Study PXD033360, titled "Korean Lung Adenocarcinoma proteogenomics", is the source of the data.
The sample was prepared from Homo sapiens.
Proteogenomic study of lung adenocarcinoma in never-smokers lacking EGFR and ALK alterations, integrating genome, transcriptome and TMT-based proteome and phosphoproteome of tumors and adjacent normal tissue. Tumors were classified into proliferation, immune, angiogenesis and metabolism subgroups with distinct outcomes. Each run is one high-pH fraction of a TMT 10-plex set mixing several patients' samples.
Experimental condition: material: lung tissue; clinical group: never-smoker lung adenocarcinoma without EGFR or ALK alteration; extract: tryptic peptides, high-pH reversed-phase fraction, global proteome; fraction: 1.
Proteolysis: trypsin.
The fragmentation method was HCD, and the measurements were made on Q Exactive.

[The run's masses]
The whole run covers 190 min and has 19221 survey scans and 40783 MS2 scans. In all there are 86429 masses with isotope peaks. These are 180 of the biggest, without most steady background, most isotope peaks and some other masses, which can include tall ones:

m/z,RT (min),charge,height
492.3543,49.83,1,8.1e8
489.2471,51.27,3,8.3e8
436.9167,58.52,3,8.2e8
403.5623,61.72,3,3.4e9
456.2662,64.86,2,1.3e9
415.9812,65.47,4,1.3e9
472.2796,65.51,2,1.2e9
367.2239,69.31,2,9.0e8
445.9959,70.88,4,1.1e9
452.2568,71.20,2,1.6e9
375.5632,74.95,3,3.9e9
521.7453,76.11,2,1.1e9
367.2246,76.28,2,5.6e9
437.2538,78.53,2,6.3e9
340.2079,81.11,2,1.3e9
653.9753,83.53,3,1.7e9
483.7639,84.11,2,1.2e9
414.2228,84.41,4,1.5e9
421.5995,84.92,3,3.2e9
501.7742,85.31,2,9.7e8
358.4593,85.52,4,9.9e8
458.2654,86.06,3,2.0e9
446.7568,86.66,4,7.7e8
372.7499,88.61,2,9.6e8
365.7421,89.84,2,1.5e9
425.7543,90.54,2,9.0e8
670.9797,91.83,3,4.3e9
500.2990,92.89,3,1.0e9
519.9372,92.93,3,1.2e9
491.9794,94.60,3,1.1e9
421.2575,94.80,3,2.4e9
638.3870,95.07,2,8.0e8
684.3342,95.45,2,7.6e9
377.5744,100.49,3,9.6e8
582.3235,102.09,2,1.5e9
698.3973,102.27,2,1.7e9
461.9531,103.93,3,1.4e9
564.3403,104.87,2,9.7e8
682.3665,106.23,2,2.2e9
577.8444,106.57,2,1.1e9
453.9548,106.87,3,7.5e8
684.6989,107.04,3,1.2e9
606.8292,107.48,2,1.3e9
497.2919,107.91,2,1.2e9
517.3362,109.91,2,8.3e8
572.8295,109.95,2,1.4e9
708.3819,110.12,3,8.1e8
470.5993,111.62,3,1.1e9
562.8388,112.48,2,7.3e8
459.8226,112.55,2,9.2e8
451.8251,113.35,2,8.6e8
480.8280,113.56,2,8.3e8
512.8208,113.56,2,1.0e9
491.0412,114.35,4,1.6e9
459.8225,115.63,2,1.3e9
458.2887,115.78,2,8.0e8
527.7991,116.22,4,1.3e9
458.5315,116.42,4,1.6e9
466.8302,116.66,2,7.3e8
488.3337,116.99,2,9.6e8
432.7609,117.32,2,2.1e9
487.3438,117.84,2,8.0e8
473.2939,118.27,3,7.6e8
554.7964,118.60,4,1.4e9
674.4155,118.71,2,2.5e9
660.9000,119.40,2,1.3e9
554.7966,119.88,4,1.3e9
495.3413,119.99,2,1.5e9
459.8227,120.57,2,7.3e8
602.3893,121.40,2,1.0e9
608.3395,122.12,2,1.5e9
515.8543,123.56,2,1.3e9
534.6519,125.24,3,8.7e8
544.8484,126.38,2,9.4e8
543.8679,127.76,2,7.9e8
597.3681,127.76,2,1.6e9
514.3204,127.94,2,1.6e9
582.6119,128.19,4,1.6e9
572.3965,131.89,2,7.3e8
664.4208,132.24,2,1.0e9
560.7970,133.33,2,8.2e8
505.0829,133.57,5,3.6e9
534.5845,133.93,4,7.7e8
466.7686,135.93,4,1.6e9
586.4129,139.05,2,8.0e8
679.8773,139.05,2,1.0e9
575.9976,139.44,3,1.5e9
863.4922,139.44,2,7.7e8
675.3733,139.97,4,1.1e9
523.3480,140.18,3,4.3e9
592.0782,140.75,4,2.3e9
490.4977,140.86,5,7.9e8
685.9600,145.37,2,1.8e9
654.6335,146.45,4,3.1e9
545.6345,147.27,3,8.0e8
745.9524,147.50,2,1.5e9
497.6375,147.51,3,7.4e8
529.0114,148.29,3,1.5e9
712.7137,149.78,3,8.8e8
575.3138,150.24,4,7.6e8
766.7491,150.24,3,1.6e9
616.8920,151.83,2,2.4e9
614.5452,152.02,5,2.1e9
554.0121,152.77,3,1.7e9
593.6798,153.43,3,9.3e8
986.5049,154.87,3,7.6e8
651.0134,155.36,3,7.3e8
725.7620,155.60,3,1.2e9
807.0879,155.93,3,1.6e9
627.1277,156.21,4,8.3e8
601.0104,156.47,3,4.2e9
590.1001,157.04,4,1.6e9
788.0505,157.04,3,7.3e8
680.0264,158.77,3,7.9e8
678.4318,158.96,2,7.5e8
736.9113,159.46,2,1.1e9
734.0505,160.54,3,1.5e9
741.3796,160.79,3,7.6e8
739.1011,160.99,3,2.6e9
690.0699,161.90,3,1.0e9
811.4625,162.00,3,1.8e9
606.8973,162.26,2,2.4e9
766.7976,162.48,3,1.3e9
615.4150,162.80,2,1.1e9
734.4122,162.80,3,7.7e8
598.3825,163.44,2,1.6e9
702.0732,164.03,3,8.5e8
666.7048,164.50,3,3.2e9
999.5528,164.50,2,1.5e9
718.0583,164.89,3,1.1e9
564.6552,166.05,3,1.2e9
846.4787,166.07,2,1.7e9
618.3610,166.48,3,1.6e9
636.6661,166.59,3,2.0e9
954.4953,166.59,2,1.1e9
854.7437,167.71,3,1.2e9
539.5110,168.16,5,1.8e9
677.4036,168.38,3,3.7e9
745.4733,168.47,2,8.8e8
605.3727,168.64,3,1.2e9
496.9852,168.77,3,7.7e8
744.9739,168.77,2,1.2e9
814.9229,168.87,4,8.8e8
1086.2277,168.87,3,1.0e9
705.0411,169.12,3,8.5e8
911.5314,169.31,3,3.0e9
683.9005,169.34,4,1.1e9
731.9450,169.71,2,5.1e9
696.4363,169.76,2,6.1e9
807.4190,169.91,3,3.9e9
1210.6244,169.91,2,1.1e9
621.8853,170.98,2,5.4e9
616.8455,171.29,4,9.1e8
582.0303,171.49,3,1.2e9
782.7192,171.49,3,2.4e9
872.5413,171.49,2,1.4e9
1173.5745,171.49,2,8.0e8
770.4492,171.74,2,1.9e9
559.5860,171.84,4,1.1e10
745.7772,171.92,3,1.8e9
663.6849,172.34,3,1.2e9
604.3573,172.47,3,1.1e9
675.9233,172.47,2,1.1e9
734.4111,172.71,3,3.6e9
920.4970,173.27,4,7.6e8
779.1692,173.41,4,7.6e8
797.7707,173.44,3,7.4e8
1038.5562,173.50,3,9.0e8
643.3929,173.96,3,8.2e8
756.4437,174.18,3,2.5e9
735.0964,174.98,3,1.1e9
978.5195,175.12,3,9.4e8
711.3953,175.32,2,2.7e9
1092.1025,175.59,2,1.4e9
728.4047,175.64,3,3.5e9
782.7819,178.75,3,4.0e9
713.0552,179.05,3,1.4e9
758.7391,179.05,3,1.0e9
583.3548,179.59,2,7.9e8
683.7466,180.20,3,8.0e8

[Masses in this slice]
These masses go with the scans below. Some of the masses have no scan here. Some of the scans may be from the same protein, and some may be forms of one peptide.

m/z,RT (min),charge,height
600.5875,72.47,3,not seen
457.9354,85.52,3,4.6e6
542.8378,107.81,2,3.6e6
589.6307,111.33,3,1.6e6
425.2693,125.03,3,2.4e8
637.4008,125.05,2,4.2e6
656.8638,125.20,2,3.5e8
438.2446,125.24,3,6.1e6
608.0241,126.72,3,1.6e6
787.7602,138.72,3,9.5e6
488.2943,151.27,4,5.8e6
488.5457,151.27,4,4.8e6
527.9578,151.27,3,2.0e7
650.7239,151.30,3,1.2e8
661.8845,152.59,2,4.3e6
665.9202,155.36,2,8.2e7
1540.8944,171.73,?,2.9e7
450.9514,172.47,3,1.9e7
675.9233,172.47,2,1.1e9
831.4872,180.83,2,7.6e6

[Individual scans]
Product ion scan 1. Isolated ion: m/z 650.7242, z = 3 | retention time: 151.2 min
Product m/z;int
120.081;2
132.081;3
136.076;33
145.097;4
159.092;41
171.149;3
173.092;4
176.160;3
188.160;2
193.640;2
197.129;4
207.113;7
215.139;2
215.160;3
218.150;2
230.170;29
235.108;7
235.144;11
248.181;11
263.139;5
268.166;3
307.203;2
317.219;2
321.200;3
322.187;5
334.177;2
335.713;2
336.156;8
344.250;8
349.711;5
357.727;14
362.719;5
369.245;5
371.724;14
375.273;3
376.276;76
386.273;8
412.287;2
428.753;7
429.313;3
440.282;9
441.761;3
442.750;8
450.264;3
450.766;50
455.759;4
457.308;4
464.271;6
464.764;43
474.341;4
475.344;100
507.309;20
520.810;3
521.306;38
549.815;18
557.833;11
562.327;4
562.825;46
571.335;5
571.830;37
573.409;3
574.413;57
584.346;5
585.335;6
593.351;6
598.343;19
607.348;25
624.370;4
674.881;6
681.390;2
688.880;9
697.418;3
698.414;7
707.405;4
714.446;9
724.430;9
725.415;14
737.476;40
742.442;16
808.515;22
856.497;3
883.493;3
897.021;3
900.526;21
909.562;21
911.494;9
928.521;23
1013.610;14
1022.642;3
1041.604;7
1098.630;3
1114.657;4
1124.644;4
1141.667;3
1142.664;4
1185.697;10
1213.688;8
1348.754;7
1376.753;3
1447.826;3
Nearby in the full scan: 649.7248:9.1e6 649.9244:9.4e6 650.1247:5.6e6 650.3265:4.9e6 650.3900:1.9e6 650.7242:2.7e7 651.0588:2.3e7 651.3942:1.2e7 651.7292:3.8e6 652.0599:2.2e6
Fragment matches: 376.276 [y_1]; 475.344 [y_2]; 574.413 [y_3]; 737.476 [y_4]; 369.245 [y_4++]; 808.515 [y_5]; 909.562 [y_6]; 1022.642 [y_7]; 386.273 [b_1]; 193.640 [b_1++]; 457.308 [b_2]; 321.200 [b_4++]; 742.442 [b_5]; 371.724 [b_5++]; 928.521 [b_6]; 464.764 [b_6++]; 1041.604 [b_7]; 521.306 [b_7++]; 571.830 [b_8++]; 1213.688 [b_9]; 607.348 [b_9++]; 1376.753 [b_10]; 688.880 [b_10++]; 440.282 [b_2-NH3]; 624.370 [b_4-NH3]; 724.430 [b_5-H2O]; 725.415 [b_5-NH3]; 362.719 [b_5-H2O++]; 911.494 [b_6-NH3]; 455.759 [b_6-H2O++]; 1124.644 [b_8-H2O]; 562.825 [b_8-H2O++]; 598.343 [b_9-H2O++]; 429.313 [a_2]; 714.446 [a_5]; 900.526 [a_6]; 1013.610 [a_7]; 1185.697 [a_9]; 1348.754 [a_10]; 145.097 [int. TA-CO]; 173.092 [int. TA]; 197.129 [int. LT-H2O]; 207.113 [int. AY-CO]; 215.139 [int. LT]; 235.108 [int. AY]; 235.144 [int. YV-CO]; 263.139 [int. YV]; 334.177 [int. AYV]; 336.156 [int. TAY]; 136.076 [imm(Y)]; 159.092 [imm(W)]; 230.170 [tag ion]
Assignment: [TMT6plex]-RAPSTWLTAYVVK[TMT6plex] (99%)
Source protein: Complement C3 (C3, P01024)

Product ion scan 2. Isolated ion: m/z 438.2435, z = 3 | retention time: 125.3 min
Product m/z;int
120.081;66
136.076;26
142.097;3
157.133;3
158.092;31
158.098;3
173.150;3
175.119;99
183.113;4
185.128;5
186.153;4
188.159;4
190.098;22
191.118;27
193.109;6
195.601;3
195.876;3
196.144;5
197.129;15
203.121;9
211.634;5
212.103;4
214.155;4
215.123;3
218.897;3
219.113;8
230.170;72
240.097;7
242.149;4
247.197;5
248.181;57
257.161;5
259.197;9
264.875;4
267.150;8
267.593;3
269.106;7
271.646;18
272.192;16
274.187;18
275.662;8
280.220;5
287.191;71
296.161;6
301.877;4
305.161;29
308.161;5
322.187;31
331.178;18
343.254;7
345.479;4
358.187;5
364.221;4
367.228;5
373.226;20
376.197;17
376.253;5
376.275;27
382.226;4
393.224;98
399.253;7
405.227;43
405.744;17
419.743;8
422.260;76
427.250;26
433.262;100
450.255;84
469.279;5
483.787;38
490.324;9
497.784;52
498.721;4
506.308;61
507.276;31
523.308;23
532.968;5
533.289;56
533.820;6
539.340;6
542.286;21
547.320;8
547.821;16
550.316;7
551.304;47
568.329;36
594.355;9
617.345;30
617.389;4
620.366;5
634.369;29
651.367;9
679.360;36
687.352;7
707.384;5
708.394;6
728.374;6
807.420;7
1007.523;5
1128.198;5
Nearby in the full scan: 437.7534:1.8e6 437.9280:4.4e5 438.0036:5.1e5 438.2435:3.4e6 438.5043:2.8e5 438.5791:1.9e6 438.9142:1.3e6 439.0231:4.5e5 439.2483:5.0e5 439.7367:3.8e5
Fragment matches: 175.119 [y_1]; 322.187 [y_2]; 393.224 [y_3]; 506.308 [y_4]; 634.369 [y_5]; 287.191 [b_1]; 450.255 [b_2]; 551.304 [b_3]; 679.360 [b_4]; 807.420 [b_5]; 158.092 [y_1-NH3]; 305.161 [y_2-NH3]; 376.197 [y_3-NH3]; 617.345 [y_5-NH3]; 533.289 [b_3-H2O]; 259.197 [a_1]; 422.260 [a_2]; 523.308 [a_3]; 651.367 [a_4]; 157.133 [int. LA-CO]; 185.128 [int. LA]; 191.118 [int. AF-CO]; 214.155 [int. QL-CO]; 219.113 [int. AF]; 242.149 [int. QL]; 120.081 [imm(F)]; 136.076 [imm(Y)]; 230.170 [tag ion]
Assignment: [TMT6plex]-GYTQQLAFR (99%)
Source protein: Complement C3 (C3, P01024)

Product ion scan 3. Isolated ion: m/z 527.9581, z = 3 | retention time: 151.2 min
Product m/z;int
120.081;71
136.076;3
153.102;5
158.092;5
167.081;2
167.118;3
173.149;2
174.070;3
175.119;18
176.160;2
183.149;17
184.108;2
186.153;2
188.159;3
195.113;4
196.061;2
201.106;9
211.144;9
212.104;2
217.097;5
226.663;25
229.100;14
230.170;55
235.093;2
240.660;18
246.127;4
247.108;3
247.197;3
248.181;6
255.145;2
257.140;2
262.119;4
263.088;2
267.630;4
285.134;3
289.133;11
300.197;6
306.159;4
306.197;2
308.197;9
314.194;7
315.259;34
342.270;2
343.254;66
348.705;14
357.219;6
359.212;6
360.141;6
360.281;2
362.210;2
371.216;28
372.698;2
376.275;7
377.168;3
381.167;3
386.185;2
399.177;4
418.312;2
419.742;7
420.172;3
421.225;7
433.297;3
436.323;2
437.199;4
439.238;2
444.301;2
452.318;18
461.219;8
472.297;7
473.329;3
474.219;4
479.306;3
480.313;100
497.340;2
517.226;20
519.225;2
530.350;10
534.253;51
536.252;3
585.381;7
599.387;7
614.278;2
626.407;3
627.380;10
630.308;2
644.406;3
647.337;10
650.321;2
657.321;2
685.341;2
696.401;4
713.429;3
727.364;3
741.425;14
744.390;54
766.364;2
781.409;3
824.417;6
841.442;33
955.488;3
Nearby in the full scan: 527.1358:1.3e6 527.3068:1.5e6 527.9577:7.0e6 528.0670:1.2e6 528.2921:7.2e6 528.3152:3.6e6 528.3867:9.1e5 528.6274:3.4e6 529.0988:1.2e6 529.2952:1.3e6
Fragment matches: 175.119 [y_1]; 306.159 [y_2]; 437.199 [y_3]; 534.253 [y_4]; 267.630 [y_4++]; 647.337 [y_5]; 744.390 [y_6]; 372.698 [y_6++]; 841.442 [y_7]; 421.225 [y_7++]; 955.488 [y_8]; 343.254 [b_1]; 480.313 [b_2]; 240.660 [b_2++]; 627.380 [b_3]; 314.194 [b_3++]; 741.425 [b_4]; 371.216 [b_4++]; 419.742 [b_5++]; 158.092 [y_1-NH3]; 289.133 [y_2-NH3]; 420.172 [y_3-NH3]; 517.226 [y_4-NH3]; 630.308 [y_5-NH3]; 727.364 [y_6-NH3]; 824.417 [y_7-NH3]; 362.210 [b_4-H2O++]; 315.259 [a_1]; 452.318 [a_2]; 599.387 [a_3]; 713.429 [a_4]; 167.118 [int. PP-CO]; 183.149 [int. PL-CO]; 184.108 [int. NP-CO]; 195.113 [int. PP]; 201.106 [int. PM-CO]; 211.144 [int. PL]; 212.104 [int. NP]; 229.100 [int. PM]; 235.093 [int. MM-CO]; 257.140 [int. HF-CO]; 262.119 [int. FN]; 263.088 [int. MM]; 285.134 [int. HF]; 308.197 [int. PPL]; 360.141 [int. PMM]; 399.177 [int. HFN]; 439.238 [int. PLPM]; 120.081 [imm(F)]; 230.170 [tag ion]
Assignment: [TMT6plex]-IHFNPPLPMMR (99%)
Source protein: Amine oxidase [flavin-containing] B (MAOB, P27338)

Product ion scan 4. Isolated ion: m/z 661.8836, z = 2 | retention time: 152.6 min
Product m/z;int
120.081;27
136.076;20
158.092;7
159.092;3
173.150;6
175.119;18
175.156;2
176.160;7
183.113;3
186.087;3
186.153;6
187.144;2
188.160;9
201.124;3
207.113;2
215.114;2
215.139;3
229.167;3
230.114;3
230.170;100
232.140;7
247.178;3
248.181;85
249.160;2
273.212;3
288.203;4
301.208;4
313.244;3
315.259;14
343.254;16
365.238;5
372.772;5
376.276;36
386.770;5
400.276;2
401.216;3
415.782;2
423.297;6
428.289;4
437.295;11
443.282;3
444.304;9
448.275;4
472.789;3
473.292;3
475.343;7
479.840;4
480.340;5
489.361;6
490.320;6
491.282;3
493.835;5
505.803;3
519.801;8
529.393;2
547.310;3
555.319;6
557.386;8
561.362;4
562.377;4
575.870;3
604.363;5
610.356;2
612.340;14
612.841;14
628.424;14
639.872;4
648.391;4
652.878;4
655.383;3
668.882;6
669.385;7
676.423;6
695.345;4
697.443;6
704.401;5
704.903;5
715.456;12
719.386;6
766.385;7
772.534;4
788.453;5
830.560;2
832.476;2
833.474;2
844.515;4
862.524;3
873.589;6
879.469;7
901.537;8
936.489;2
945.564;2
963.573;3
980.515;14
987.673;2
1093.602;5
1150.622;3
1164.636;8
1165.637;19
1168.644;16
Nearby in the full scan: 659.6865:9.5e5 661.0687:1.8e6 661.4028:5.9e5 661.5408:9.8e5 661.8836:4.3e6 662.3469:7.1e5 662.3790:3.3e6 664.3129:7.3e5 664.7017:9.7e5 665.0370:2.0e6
Fragment matches: 175.119 [y_1]; 232.140 [y_2]; 695.345 [y_6]; 766.385 [y_7]; 879.469 [y_8]; 980.515 [y_9]; 343.254 [b_1]; 444.304 [b_2]; 557.386 [b_3]; 628.424 [b_4]; 715.456 [b_5]; 862.524 [b_6]; 963.573 [b_7]; 158.092 [y_1-NH3]; 215.114 [y_2-NH3]; 697.443 [b_5-H2O]; 844.515 [b_6-H2O]; 945.564 [b_7-H2O]; 315.259 [a_1]; 529.393 [a_3]; 652.878 [precursor-H2O++]; 120.081 [imm(F)]; 230.170 [tag ion]
Assignment: [TMT6plex]-LTLASFTQGR (99%)
Source protein: FK506-binding protein-like (FKBPL, Q9UIM3)

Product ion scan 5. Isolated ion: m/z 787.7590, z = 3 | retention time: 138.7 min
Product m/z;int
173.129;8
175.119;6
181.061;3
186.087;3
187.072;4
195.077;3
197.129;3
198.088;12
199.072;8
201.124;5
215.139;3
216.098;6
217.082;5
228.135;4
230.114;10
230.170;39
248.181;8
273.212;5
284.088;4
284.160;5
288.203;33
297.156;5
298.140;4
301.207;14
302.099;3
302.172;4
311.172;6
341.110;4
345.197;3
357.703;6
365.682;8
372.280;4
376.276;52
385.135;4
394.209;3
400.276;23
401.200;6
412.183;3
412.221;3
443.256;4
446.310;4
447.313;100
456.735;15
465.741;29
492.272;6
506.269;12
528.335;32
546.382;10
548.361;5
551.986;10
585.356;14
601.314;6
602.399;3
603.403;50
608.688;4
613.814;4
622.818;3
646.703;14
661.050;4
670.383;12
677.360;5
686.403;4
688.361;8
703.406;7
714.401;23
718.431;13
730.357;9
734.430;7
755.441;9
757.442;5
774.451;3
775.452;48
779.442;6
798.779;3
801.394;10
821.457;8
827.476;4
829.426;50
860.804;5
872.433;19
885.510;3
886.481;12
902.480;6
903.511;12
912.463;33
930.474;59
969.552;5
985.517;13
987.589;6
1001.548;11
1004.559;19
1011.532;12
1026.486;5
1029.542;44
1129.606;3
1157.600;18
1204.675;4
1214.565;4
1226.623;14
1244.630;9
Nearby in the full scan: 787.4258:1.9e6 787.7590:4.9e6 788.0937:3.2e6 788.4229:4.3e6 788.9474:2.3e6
Fragment matches: 376.276 [y_1]; 447.313 [y_2]; 546.382 [y_3]; 603.403 [y_4]; 718.431 [y_5]; 775.452 [y_6]; 903.511 [y_7]; 1004.559 [y_8]; 1204.675 [y_10]; 301.207 [b_1]; 400.276 [b_2]; 528.335 [b_3]; 585.356 [b_4]; 714.401 [b_5]; 829.426 [b_6]; 930.474 [b_7]; 1029.542 [b_8]; 1157.600 [b_9]; 1244.630 [b_10]; 757.442 [y_6-H2O]; 886.481 [y_7-NH3]; 443.256 [y_7-H2O++]; 912.463 [b_7-H2O]; 1011.532 [b_8-H2O]; 1226.623 [b_10-H2O]; 273.212 [a_1]; 372.280 [a_2]; 686.403 [a_5]; 902.480 [a_7]; 1001.548 [a_8]; 1129.606 [a_9]; 173.129 [int. TV-CO]; 186.087 [int. QG]; 187.072 [int. GE]; 197.129 [int. LT-H2O]; 198.088 [int. QS-H2O]; 199.072 [int. DT-H2O]; 201.124 [int. TV]; 215.139 [int. LT]; 216.098 [int. QS]; 217.082 [int. DT]; 228.135 [int. VQ]; 230.114 [int. TQ]; 284.088 [int. GED-H2O]; 284.160 [int. SLT-H2O]; 302.099 [int. GED]; 302.172 [int. SLT]; 230.170 [tag ion]
Assignment: [TMT6plex]-AVQGEDTVQSLTQGDGVAK[TMT6plex] (99%)
Source protein: Complement C3 (C3, P01024)

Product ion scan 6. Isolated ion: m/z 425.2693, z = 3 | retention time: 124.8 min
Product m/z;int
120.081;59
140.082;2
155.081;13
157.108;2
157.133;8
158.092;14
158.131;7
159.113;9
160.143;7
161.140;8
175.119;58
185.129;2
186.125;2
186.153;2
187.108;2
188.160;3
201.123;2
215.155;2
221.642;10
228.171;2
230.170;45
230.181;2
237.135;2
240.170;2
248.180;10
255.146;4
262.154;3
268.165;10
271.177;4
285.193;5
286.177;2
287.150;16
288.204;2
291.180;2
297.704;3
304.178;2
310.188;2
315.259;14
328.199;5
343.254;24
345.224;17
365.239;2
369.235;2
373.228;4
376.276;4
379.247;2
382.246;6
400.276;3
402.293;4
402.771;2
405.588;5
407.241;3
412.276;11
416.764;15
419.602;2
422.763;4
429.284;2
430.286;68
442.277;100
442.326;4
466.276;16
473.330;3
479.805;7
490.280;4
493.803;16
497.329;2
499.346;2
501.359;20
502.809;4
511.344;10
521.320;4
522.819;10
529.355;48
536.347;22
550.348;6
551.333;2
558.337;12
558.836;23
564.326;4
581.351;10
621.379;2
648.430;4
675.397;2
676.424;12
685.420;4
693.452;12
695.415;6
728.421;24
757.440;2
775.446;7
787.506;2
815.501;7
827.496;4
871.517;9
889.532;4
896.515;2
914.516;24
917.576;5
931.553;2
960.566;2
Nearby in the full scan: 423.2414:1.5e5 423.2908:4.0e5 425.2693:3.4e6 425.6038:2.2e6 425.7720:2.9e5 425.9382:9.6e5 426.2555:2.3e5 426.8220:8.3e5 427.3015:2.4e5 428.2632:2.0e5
Fragment matches: 175.119 [y_1]; 288.204 [y_2]; 345.224 [y_3]; 442.277 [y_4]; 221.642 [y_4++]; 373.228 [y_6++]; 422.763 [y_7++]; 931.553 [y_8]; 466.276 [y_8++]; 343.254 [b_1]; 430.286 [b_2]; 529.355 [b_3]; 676.424 [b_4]; 416.764 [b_5++]; 493.803 [b_7++]; 550.348 [b_8++]; 157.108 [y_1-H2O]; 158.092 [y_1-NH3]; 271.177 [y_2-NH3]; 328.199 [y_3-NH3]; 581.351 [y_5-NH3]; 291.180 [y_5-NH3++]; 728.421 [y_6-NH3]; 827.496 [y_7-NH3]; 914.516 [y_8-NH3]; 412.276 [b_2-H2O]; 511.344 [b_3-H2O]; 815.501 [b_5-NH3]; 315.259 [a_1]; 402.293 [a_2]; 501.359 [a_3]; 648.430 [a_4]; 155.081 [int. PG]; 159.113 [int. SV-CO]; 187.108 [int. SV]; 268.165 [int. PGL]; 304.178 [int. FR]; 490.280 [int. SVFR]; 120.081 [imm(F)]; 230.170 [tag ion]
Assignment: [TMT6plex]-ISVFRPGLR (99%)
Source protein: Single-stranded DNA-binding protein, mitochondrial (SSBP1, Q04837)

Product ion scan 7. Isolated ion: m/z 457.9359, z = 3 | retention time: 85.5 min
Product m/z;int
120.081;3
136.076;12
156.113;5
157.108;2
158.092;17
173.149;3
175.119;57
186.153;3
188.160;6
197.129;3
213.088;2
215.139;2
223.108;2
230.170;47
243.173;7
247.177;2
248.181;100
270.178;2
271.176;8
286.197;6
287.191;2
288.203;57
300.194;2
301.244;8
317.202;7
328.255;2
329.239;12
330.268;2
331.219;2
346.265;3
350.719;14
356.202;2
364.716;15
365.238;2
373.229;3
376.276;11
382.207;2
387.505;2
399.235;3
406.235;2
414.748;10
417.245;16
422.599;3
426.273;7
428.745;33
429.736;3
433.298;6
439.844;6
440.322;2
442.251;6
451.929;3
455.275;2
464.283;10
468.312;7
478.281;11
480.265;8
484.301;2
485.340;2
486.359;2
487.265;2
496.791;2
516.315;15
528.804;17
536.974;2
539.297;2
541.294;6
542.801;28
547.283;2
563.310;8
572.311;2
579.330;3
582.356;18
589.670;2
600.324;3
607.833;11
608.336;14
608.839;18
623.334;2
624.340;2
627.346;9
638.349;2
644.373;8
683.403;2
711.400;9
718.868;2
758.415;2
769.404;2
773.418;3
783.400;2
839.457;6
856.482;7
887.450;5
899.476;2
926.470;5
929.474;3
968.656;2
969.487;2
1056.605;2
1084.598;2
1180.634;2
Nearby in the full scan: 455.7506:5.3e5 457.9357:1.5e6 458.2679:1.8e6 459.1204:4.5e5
Fragment matches: 175.119 [y_1]; 288.203 [y_2]; 417.245 [y_3]; 516.315 [y_4]; 644.373 [y_5]; 773.418 [y_6]; 887.450 [y_7]; 329.239 [b_1]; 485.340 [b_2]; 243.173 [b_2++]; 300.194 [b_3++]; 364.716 [b_4++]; 856.482 [b_5]; 428.745 [b_5++]; 478.281 [b_6++]; 1084.598 [b_7]; 542.801 [b_7++]; 157.108 [y_1-H2O]; 158.092 [y_1-NH3]; 271.176 [y_2-NH3]; 399.235 [y_3-H2O]; 627.346 [y_5-NH3]; 468.312 [b_2-NH3]; 582.356 [b_3-NH3]; 711.400 [b_4-NH3]; 356.202 [b_4-NH3++]; 839.457 [b_5-NH3]; 301.244 [a_1]; 1056.605 [a_7]; 451.929 [precursor-H2O+++]; 230.170 [tag ion]
Assignment: [TMT6plex]-VRNEQVEIR (99%)
Source protein: Complement C3 (C3, P01024)

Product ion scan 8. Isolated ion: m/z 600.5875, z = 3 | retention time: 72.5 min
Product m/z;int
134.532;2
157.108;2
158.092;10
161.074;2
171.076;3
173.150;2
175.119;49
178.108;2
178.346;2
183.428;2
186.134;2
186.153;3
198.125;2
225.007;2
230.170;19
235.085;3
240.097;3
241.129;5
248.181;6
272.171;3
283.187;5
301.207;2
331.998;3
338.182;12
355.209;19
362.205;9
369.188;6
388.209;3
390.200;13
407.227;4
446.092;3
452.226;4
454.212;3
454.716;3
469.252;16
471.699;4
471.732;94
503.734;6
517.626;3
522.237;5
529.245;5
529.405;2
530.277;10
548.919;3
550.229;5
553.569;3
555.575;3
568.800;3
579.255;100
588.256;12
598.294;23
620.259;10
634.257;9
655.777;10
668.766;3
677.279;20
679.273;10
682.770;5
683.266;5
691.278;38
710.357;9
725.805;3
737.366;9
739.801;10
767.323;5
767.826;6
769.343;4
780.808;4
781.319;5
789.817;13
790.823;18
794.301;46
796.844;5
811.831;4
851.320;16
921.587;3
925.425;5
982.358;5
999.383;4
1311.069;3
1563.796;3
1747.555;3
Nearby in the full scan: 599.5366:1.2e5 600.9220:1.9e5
Fragment matches: 175.119 [y_1]; 503.734 [y_8++]; 390.200 [b_1]; 550.229 [b_2]; 679.273 [b_3]; 794.301 [b_4]; 851.320 [b_5]; 982.358 [b_6]; 634.257 [b_8++]; 691.278 [b_9++]; 739.801 [b_10++]; 157.108 [y_1-H2O]; 158.092 [y_1-NH3]; 355.209 [y_3-CH4SO]; 469.252 [y_4-CH4SO]; 598.294 [y_5-CH4SO]; 471.732 [y_8-CH4SO++]; 682.770 [b_9-NH3++]; 362.205 [a_1]; 522.237 [a_2]; 579.255 [precursor-CH4SO+++]; 230.170 [tag ion]; 683.266 [b_9-NH3++ isotope]
Assignment: [TMT6plex]-C[Carbamidomethyl]C[Carbamidomethyl]EDGMRENPM[Oxidation]R (99%)
Source protein: Complement C3 (C3, P01024)

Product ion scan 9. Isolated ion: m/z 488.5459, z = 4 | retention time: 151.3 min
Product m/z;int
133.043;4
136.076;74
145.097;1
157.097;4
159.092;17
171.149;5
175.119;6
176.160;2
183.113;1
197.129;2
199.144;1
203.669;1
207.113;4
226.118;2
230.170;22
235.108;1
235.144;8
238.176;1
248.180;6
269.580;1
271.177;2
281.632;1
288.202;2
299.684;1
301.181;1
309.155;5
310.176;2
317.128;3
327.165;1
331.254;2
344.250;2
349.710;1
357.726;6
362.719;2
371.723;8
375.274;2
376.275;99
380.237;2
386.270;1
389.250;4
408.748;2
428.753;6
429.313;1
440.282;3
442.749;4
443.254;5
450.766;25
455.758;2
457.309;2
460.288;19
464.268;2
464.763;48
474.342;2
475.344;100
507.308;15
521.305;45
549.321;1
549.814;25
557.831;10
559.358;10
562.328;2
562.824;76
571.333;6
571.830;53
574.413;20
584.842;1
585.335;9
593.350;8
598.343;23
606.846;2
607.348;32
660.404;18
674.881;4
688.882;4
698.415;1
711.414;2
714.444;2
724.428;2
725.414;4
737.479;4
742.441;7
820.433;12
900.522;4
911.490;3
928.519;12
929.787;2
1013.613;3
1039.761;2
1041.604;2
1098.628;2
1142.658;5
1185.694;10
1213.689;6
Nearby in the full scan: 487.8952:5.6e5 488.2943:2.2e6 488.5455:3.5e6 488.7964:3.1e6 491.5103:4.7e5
Fragment matches: 376.275 [y_1]; 475.344 [y_2]; 238.176 [y_2++]; 574.413 [y_3]; 737.479 [y_4]; 386.270 [b_1]; 457.309 [b_2]; 742.441 [b_5]; 371.723 [b_5++]; 928.519 [b_6]; 464.763 [b_6++]; 1041.604 [b_7]; 521.305 [b_7++]; 1142.658 [b_8]; 571.830 [b_8++]; 1213.689 [b_9]; 607.348 [b_9++]; 688.882 [b_10++]; 440.282 [b_2-NH3]; 724.428 [b_5-H2O]; 725.414 [b_5-NH3]; 362.719 [b_5-H2O++]; 911.490 [b_6-NH3]; 455.758 [b_6-H2O++]; 562.824 [b_8-H2O++]; 598.343 [b_9-H2O++]; 429.313 [a_2]; 714.444 [a_5]; 900.522 [a_6]; 1013.613 [a_7]; 1185.694 [a_9]; 171.149 [int. VV-CO]; 199.144 [int. VV]; 207.113 [int. AY-CO]; 235.108 [int. AY]; 136.076 [imm(Y)]; 159.092 [imm(W)]; 230.170 [tag ion]
Assignment: [TMT6plex]-RAPSTWLTAYVVK[TMT6plex] isolated at M+1 (99%)
Source protein: Complement C3 (C3, P01024)

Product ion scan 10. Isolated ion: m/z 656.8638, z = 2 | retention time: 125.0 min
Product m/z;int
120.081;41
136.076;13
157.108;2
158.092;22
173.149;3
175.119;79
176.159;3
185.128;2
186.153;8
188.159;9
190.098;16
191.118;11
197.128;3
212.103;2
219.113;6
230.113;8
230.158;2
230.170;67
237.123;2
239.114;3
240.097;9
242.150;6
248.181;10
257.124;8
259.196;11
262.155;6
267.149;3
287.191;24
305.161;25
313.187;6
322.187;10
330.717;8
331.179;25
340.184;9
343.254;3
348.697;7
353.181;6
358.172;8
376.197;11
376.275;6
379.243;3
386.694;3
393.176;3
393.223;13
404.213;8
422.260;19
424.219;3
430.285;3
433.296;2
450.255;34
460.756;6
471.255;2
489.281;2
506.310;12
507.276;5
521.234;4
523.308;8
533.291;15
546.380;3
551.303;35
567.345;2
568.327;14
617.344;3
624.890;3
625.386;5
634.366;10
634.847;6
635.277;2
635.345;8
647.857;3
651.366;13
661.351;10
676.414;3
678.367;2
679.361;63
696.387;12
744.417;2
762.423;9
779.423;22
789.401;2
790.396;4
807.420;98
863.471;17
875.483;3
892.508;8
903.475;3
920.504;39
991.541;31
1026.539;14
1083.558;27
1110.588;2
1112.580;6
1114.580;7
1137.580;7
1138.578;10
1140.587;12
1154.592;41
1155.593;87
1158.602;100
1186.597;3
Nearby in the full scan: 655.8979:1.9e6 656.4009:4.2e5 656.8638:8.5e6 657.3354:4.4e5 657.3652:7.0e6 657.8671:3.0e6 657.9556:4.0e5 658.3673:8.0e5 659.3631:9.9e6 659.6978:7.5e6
Same neutral mass as scan 2, in a different charge state and at about the same time. The peaks in common include scan 2's b_3, b_4, b_5, y_1, y_2, y_3, y_4 and y_5.
Fragment matches: 175.119 [y_1]; 322.187 [y_2]; 393.223 [y_3]; 506.310 [y_4]; 634.366 [y_5]; 762.423 [y_6]; 863.471 [y_7]; 1026.539 [y_8]; 287.191 [b_1]; 450.255 [b_2]; 551.303 [b_3]; 679.361 [b_4]; 807.420 [b_5]; 920.504 [b_6]; 991.541 [b_7]; 157.108 [y_1-H2O]; 158.092 [y_1-NH3]; 305.161 [y_2-NH3]; 376.197 [y_3-NH3]; 489.281 [y_4-NH3]; 617.344 [y_5-NH3]; 533.291 [b_3-H2O]; 661.351 [b_4-H2O]; 789.401 [b_5-H2O]; 790.396 [b_5-NH3]; 903.475 [b_6-NH3]; 259.196 [a_1]; 422.260 [a_2]; 523.308 [a_3]; 651.366 [a_4]; 779.423 [a_5]; 892.508 [a_6]; 647.857 [precursor-H2O++]; 185.128 [int. LA]; 191.118 [int. AF-CO]; 212.103 [int. TQ-H2O]; 219.113 [int. AF]; 230.113 [int. TQ]; 242.150 [int. QL]; 257.124 [int. QQ]; 313.187 [int. QLA]; 358.172 [int. TQQ]; 393.176 [int. YTQ]; 471.255 [int. TQQL]; 521.234 [int. YTQQ]; 120.081 [imm(F)]; 136.076 [imm(Y)]; 230.170 [tag ion]
Assignment: [TMT6plex]-GYTQQLAFR (99%)
Source protein: Complement C3 (C3, P01024)

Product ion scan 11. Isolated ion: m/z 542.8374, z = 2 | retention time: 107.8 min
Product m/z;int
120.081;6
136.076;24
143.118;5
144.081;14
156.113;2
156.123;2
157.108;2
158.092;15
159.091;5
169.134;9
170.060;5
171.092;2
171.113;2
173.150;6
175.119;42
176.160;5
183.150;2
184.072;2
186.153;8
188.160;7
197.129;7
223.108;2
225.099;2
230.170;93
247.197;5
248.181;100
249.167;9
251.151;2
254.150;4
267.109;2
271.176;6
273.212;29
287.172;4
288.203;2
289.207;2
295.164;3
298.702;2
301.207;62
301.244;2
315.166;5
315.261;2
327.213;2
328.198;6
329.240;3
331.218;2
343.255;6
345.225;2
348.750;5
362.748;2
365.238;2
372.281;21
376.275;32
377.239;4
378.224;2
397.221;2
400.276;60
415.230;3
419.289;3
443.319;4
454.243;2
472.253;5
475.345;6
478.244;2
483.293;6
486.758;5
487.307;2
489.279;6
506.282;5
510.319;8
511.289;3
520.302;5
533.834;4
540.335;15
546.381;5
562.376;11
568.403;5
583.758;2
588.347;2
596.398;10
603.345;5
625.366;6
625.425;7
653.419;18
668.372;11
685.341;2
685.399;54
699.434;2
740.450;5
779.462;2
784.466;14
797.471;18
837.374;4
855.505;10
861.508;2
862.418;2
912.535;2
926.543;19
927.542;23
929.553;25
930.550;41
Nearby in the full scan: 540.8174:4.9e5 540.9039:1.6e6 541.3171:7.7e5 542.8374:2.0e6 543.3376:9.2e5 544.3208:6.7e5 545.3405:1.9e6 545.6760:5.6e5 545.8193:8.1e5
Fragment matches: 175.119 [y_1]; 288.203 [y_2]; 345.225 [y_3]; 489.279 [y_5]; 588.347 [y_6]; 685.399 [y_7]; 784.466 [y_8]; 301.207 [b_1]; 400.276 [b_2]; 596.398 [b_4]; 653.419 [b_5]; 740.450 [b_6]; 797.471 [b_7]; 157.108 [y_1-H2O]; 158.092 [y_1-NH3]; 271.176 [y_2-NH3]; 327.213 [y_3-H2O]; 328.198 [y_3-NH3]; 415.230 [y_4-NH3]; 472.253 [y_5-NH3]; 668.372 [y_7-NH3]; 779.462 [b_7-H2O]; 273.212 [a_1]; 372.281 [a_2]; 568.403 [a_4]; 625.425 [a_5]; 533.834 [precursor-H2O++]; 254.150 [int. PVG]; 315.166 [int. GSGL]; 511.289 [int. PVGSGL]; 230.170 [tag ion]
Assignment: [TMT6plex]-AVPVGSGLR (99%)
Source protein: tRNA dimethylallyltransferase (TRIT1, Q9H3H1)

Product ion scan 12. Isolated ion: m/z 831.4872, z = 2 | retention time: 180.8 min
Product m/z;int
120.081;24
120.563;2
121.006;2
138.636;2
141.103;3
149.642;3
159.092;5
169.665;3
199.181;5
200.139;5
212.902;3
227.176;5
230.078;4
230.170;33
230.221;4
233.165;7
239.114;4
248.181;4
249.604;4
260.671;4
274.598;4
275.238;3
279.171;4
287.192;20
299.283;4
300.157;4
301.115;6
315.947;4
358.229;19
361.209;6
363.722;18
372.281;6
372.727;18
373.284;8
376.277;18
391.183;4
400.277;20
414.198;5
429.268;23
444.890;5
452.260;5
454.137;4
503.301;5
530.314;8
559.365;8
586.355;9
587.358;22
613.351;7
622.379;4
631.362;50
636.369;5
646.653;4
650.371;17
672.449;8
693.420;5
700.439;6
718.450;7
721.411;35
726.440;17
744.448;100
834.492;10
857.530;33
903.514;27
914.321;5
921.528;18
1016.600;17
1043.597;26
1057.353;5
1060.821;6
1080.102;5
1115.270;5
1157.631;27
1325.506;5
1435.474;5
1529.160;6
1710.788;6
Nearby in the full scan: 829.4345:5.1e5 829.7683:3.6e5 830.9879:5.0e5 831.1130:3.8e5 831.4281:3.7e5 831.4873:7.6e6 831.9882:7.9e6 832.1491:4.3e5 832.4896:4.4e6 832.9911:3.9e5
Fragment matches: 279.171 [y_2]; 358.229 [b_1]; 429.268 [b_2]; 530.314 [b_3]; 631.362 [b_4]; 744.448 [b_5]; 857.530 [b_6]; 1043.597 [b_8]; 1157.631 [b_9]; 613.351 [b_4-H2O]; 726.440 [b_5-H2O]; 300.157 [int. IAD]; 301.115 [int. ADN]; 414.198 [int. IADN]; 120.081 [imm(F)]; 230.170 [tag ion]
Assignment: [TMT6plex]-QATTIIADNIIFL (99%)
Source protein: Single-stranded DNA-binding protein, mitochondrial (SSBP1, Q04837)

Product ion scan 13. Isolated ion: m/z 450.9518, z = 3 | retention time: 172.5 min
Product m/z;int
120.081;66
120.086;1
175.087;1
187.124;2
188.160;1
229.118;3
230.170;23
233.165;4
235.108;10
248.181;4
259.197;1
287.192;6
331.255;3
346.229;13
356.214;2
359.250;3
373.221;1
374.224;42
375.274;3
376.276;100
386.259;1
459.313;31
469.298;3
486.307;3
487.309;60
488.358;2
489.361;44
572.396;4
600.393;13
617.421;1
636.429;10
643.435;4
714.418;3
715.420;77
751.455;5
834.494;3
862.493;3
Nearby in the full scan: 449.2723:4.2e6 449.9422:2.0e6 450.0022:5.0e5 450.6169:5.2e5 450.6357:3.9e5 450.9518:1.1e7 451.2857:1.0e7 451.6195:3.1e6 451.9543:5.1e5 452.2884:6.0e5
Fragment matches: 376.276 [y_1]; 489.361 [y_2]; 636.429 [y_3]; 751.455 [y_4]; 287.192 [b_1]; 374.224 [b_2]; 487.309 [b_3]; 600.393 [b_4]; 715.420 [b_5]; 862.493 [b_6]; 359.250 [y_1-NH3]; 356.214 [b_2-H2O]; 469.298 [b_3-H2O]; 259.197 [a_1]; 346.229 [a_2]; 459.313 [a_3]; 572.396 [a_4]; 834.494 [a_6]; 229.118 [int. LD]; 120.081 [imm(F)]; 230.170 [tag ion]
Assignment: [TMT6plex]-GSLLDFLK[TMT6plex] (99%)
Source protein: Tyrosine-protein kinase Yes (YES1, P07947) (or a close relative)

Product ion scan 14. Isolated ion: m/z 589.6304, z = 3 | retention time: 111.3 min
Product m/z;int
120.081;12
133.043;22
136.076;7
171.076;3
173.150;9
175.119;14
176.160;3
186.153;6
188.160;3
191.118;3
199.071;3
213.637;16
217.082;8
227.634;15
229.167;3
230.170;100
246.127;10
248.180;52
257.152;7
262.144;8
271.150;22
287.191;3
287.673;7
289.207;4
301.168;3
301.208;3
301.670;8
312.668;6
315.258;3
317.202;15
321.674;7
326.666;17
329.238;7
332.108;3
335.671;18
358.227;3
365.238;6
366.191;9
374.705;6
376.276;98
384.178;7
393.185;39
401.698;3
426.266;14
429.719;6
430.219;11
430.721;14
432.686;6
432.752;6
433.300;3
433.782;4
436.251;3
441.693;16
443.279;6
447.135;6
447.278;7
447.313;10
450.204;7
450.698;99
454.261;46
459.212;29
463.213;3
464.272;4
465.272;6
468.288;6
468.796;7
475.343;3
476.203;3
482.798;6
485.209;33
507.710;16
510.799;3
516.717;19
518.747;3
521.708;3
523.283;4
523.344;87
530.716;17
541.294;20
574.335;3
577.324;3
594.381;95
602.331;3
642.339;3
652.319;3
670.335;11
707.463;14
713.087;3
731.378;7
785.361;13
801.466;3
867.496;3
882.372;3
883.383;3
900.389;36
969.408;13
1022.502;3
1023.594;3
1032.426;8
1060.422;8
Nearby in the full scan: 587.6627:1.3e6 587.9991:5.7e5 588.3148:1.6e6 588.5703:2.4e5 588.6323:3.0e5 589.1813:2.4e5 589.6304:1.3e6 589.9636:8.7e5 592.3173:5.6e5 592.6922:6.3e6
Fragment matches: 376.276 [y_1]; 523.344 [y_2]; 594.381 [y_3]; 707.463 [y_4]; 867.496 [y_5]; 317.202 [b_1]; 454.261 [b_2]; 227.634 [b_2++]; 541.294 [b_3]; 271.150 [b_3++]; 670.335 [b_4]; 335.671 [b_4++]; 785.361 [b_5]; 393.185 [b_5++]; 900.389 [b_6]; 450.698 [b_6++]; 1060.422 [b_7]; 530.716 [b_7++]; 436.251 [b_2-H2O]; 523.283 [b_3-H2O]; 262.144 [b_3-H2O++]; 652.319 [b_4-H2O]; 326.666 [b_4-H2O++]; 384.178 [b_5-H2O++]; 882.372 [b_6-H2O]; 441.693 [b_6-H2O++]; 521.708 [b_7-H2O++]; 289.207 [a_1]; 426.266 [a_2]; 642.339 [a_4]; 1032.426 [a_7]; 199.071 [int. SE-H2O]; 217.082 [int. SE]; 332.108 [int. SED]; 447.135 [int. SEDD]; 120.081 [imm(F)]; 133.043 [imm(C(cam))]; 230.170 [tag ion]; 883.383 [b_6-H2O isotope]
Assignment: [TMT6plex]-SHSEDDC[Carbamidomethyl]LAFK[TMT6plex] (99%)
Source protein: Complement C3 (C3, P01024)

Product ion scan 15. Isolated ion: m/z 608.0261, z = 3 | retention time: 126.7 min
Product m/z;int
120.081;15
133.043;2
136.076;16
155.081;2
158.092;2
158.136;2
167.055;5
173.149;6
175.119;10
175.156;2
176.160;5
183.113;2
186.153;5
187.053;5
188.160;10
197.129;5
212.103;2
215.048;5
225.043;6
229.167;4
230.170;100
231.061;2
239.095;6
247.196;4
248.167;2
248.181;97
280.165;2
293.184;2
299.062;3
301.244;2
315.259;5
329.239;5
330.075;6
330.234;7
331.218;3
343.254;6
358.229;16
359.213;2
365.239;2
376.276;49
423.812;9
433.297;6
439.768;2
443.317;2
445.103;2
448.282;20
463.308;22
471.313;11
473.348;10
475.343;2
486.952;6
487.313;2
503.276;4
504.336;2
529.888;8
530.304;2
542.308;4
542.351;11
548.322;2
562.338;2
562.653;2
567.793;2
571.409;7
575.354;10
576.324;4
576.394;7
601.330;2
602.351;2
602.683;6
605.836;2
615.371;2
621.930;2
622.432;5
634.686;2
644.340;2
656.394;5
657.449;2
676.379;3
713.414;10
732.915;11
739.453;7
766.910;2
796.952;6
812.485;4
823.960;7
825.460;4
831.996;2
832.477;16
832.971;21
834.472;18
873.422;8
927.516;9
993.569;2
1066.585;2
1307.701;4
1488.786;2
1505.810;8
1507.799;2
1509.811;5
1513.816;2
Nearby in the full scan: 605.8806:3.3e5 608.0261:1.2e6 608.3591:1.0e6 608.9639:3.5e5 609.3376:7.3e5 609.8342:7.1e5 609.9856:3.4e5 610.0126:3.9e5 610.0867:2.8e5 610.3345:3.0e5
Fragment matches: 376.276 [y_1]; 463.308 [y_2]; 576.394 [y_3]; 739.453 [y_4]; 448.282 [y_5++]; 676.379 [y_10++]; 732.915 [y_11++]; 358.229 [b_1]; 471.313 [b_2]; 542.351 [b_3]; 656.394 [b_4]; 713.414 [b_5]; 812.485 [b_6]; 927.516 [b_7]; 542.308 [b_8++]; 439.768 [y_5-NH3++]; 993.569 [y_6-NH3]; 1066.585 [b_8-NH3]; 330.234 [a_1]; 443.317 [a_2]; 602.351 [precursor-NH3+++]; 136.076 [imm(Y)]; 230.170 [tag ion]
Assignment: [TMT6plex]-QLANGVDRYISK[TMT6plex] (99%)
Source protein: Complement C3 (C3, P01024)

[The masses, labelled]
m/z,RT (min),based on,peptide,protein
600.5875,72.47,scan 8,[TMT6plex]-C[Carbamidomethyl]C[Carbamidomethyl]EDGMRENPM[Oxidation]R,C3
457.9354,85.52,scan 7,[TMT6plex]-VRNEQVEIR,C3
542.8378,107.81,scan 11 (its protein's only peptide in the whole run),[TMT6plex]-AVPVGSGLR,TRIT1 (rests on one peptide)
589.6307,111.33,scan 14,[TMT6plex]-SHSEDDC[Carbamidomethyl]LAFK[TMT6plex],C3
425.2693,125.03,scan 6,[TMT6plex]-ISVFRPGLR,SSBP1
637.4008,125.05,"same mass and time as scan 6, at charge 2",[TMT6plex]-ISVFRPGLR,SSBP1
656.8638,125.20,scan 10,[TMT6plex]-GYTQQLAFR,C3
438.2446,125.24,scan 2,[TMT6plex]-GYTQQLAFR,C3
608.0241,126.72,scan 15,[TMT6plex]-QLANGVDRYISK[TMT6plex],C3
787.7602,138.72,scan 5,[TMT6plex]-AVQGEDTVQSLTQGDGVAK[TMT6plex],C3
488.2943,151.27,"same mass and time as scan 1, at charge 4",[TMT6plex]-RAPSTWLTAYVVK[TMT6plex],C3
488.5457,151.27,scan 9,[TMT6plex]-RAPSTWLTAYVVK[TMT6plex] isolated at M+1,C3
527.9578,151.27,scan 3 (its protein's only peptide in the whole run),[TMT6plex]-IHFNPPLPMMR,MAOB (rests on one peptide)
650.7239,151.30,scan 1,[TMT6plex]-RAPSTWLTAYVVK[TMT6plex],C3
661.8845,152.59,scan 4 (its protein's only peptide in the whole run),[TMT6plex]-LTLASFTQGR,FKBPL (rests on one peptide)
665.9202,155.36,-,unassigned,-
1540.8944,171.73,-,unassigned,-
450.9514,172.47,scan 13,[TMT6plex]-GSLLDFLK[TMT6plex],YES1 (or a close relative)
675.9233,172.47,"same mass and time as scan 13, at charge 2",[TMT6plex]-GSLLDFLK[TMT6plex],YES1 (or a close relative)
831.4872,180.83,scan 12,[TMT6plex]-QATTIIADNIIFL,SSBP1

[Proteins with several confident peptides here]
- Scans 1, 2, 5, 7, 8, 9, 10, 14 and 15: 7 peptides of Complement C3 (C3, P01024). These scans cover residues 390-408, 693-704, 840-848, 1052-1060, 1072-1084, 1420-1431 and 1452-1462 of its 1663 residues.
- Scans 6 and 12: 2 peptides of Single-stranded DNA-binding protein, mitochondrial (SSBP1, Q04837). These scans cover residues 87-95 and 128-140 of its 148 residues.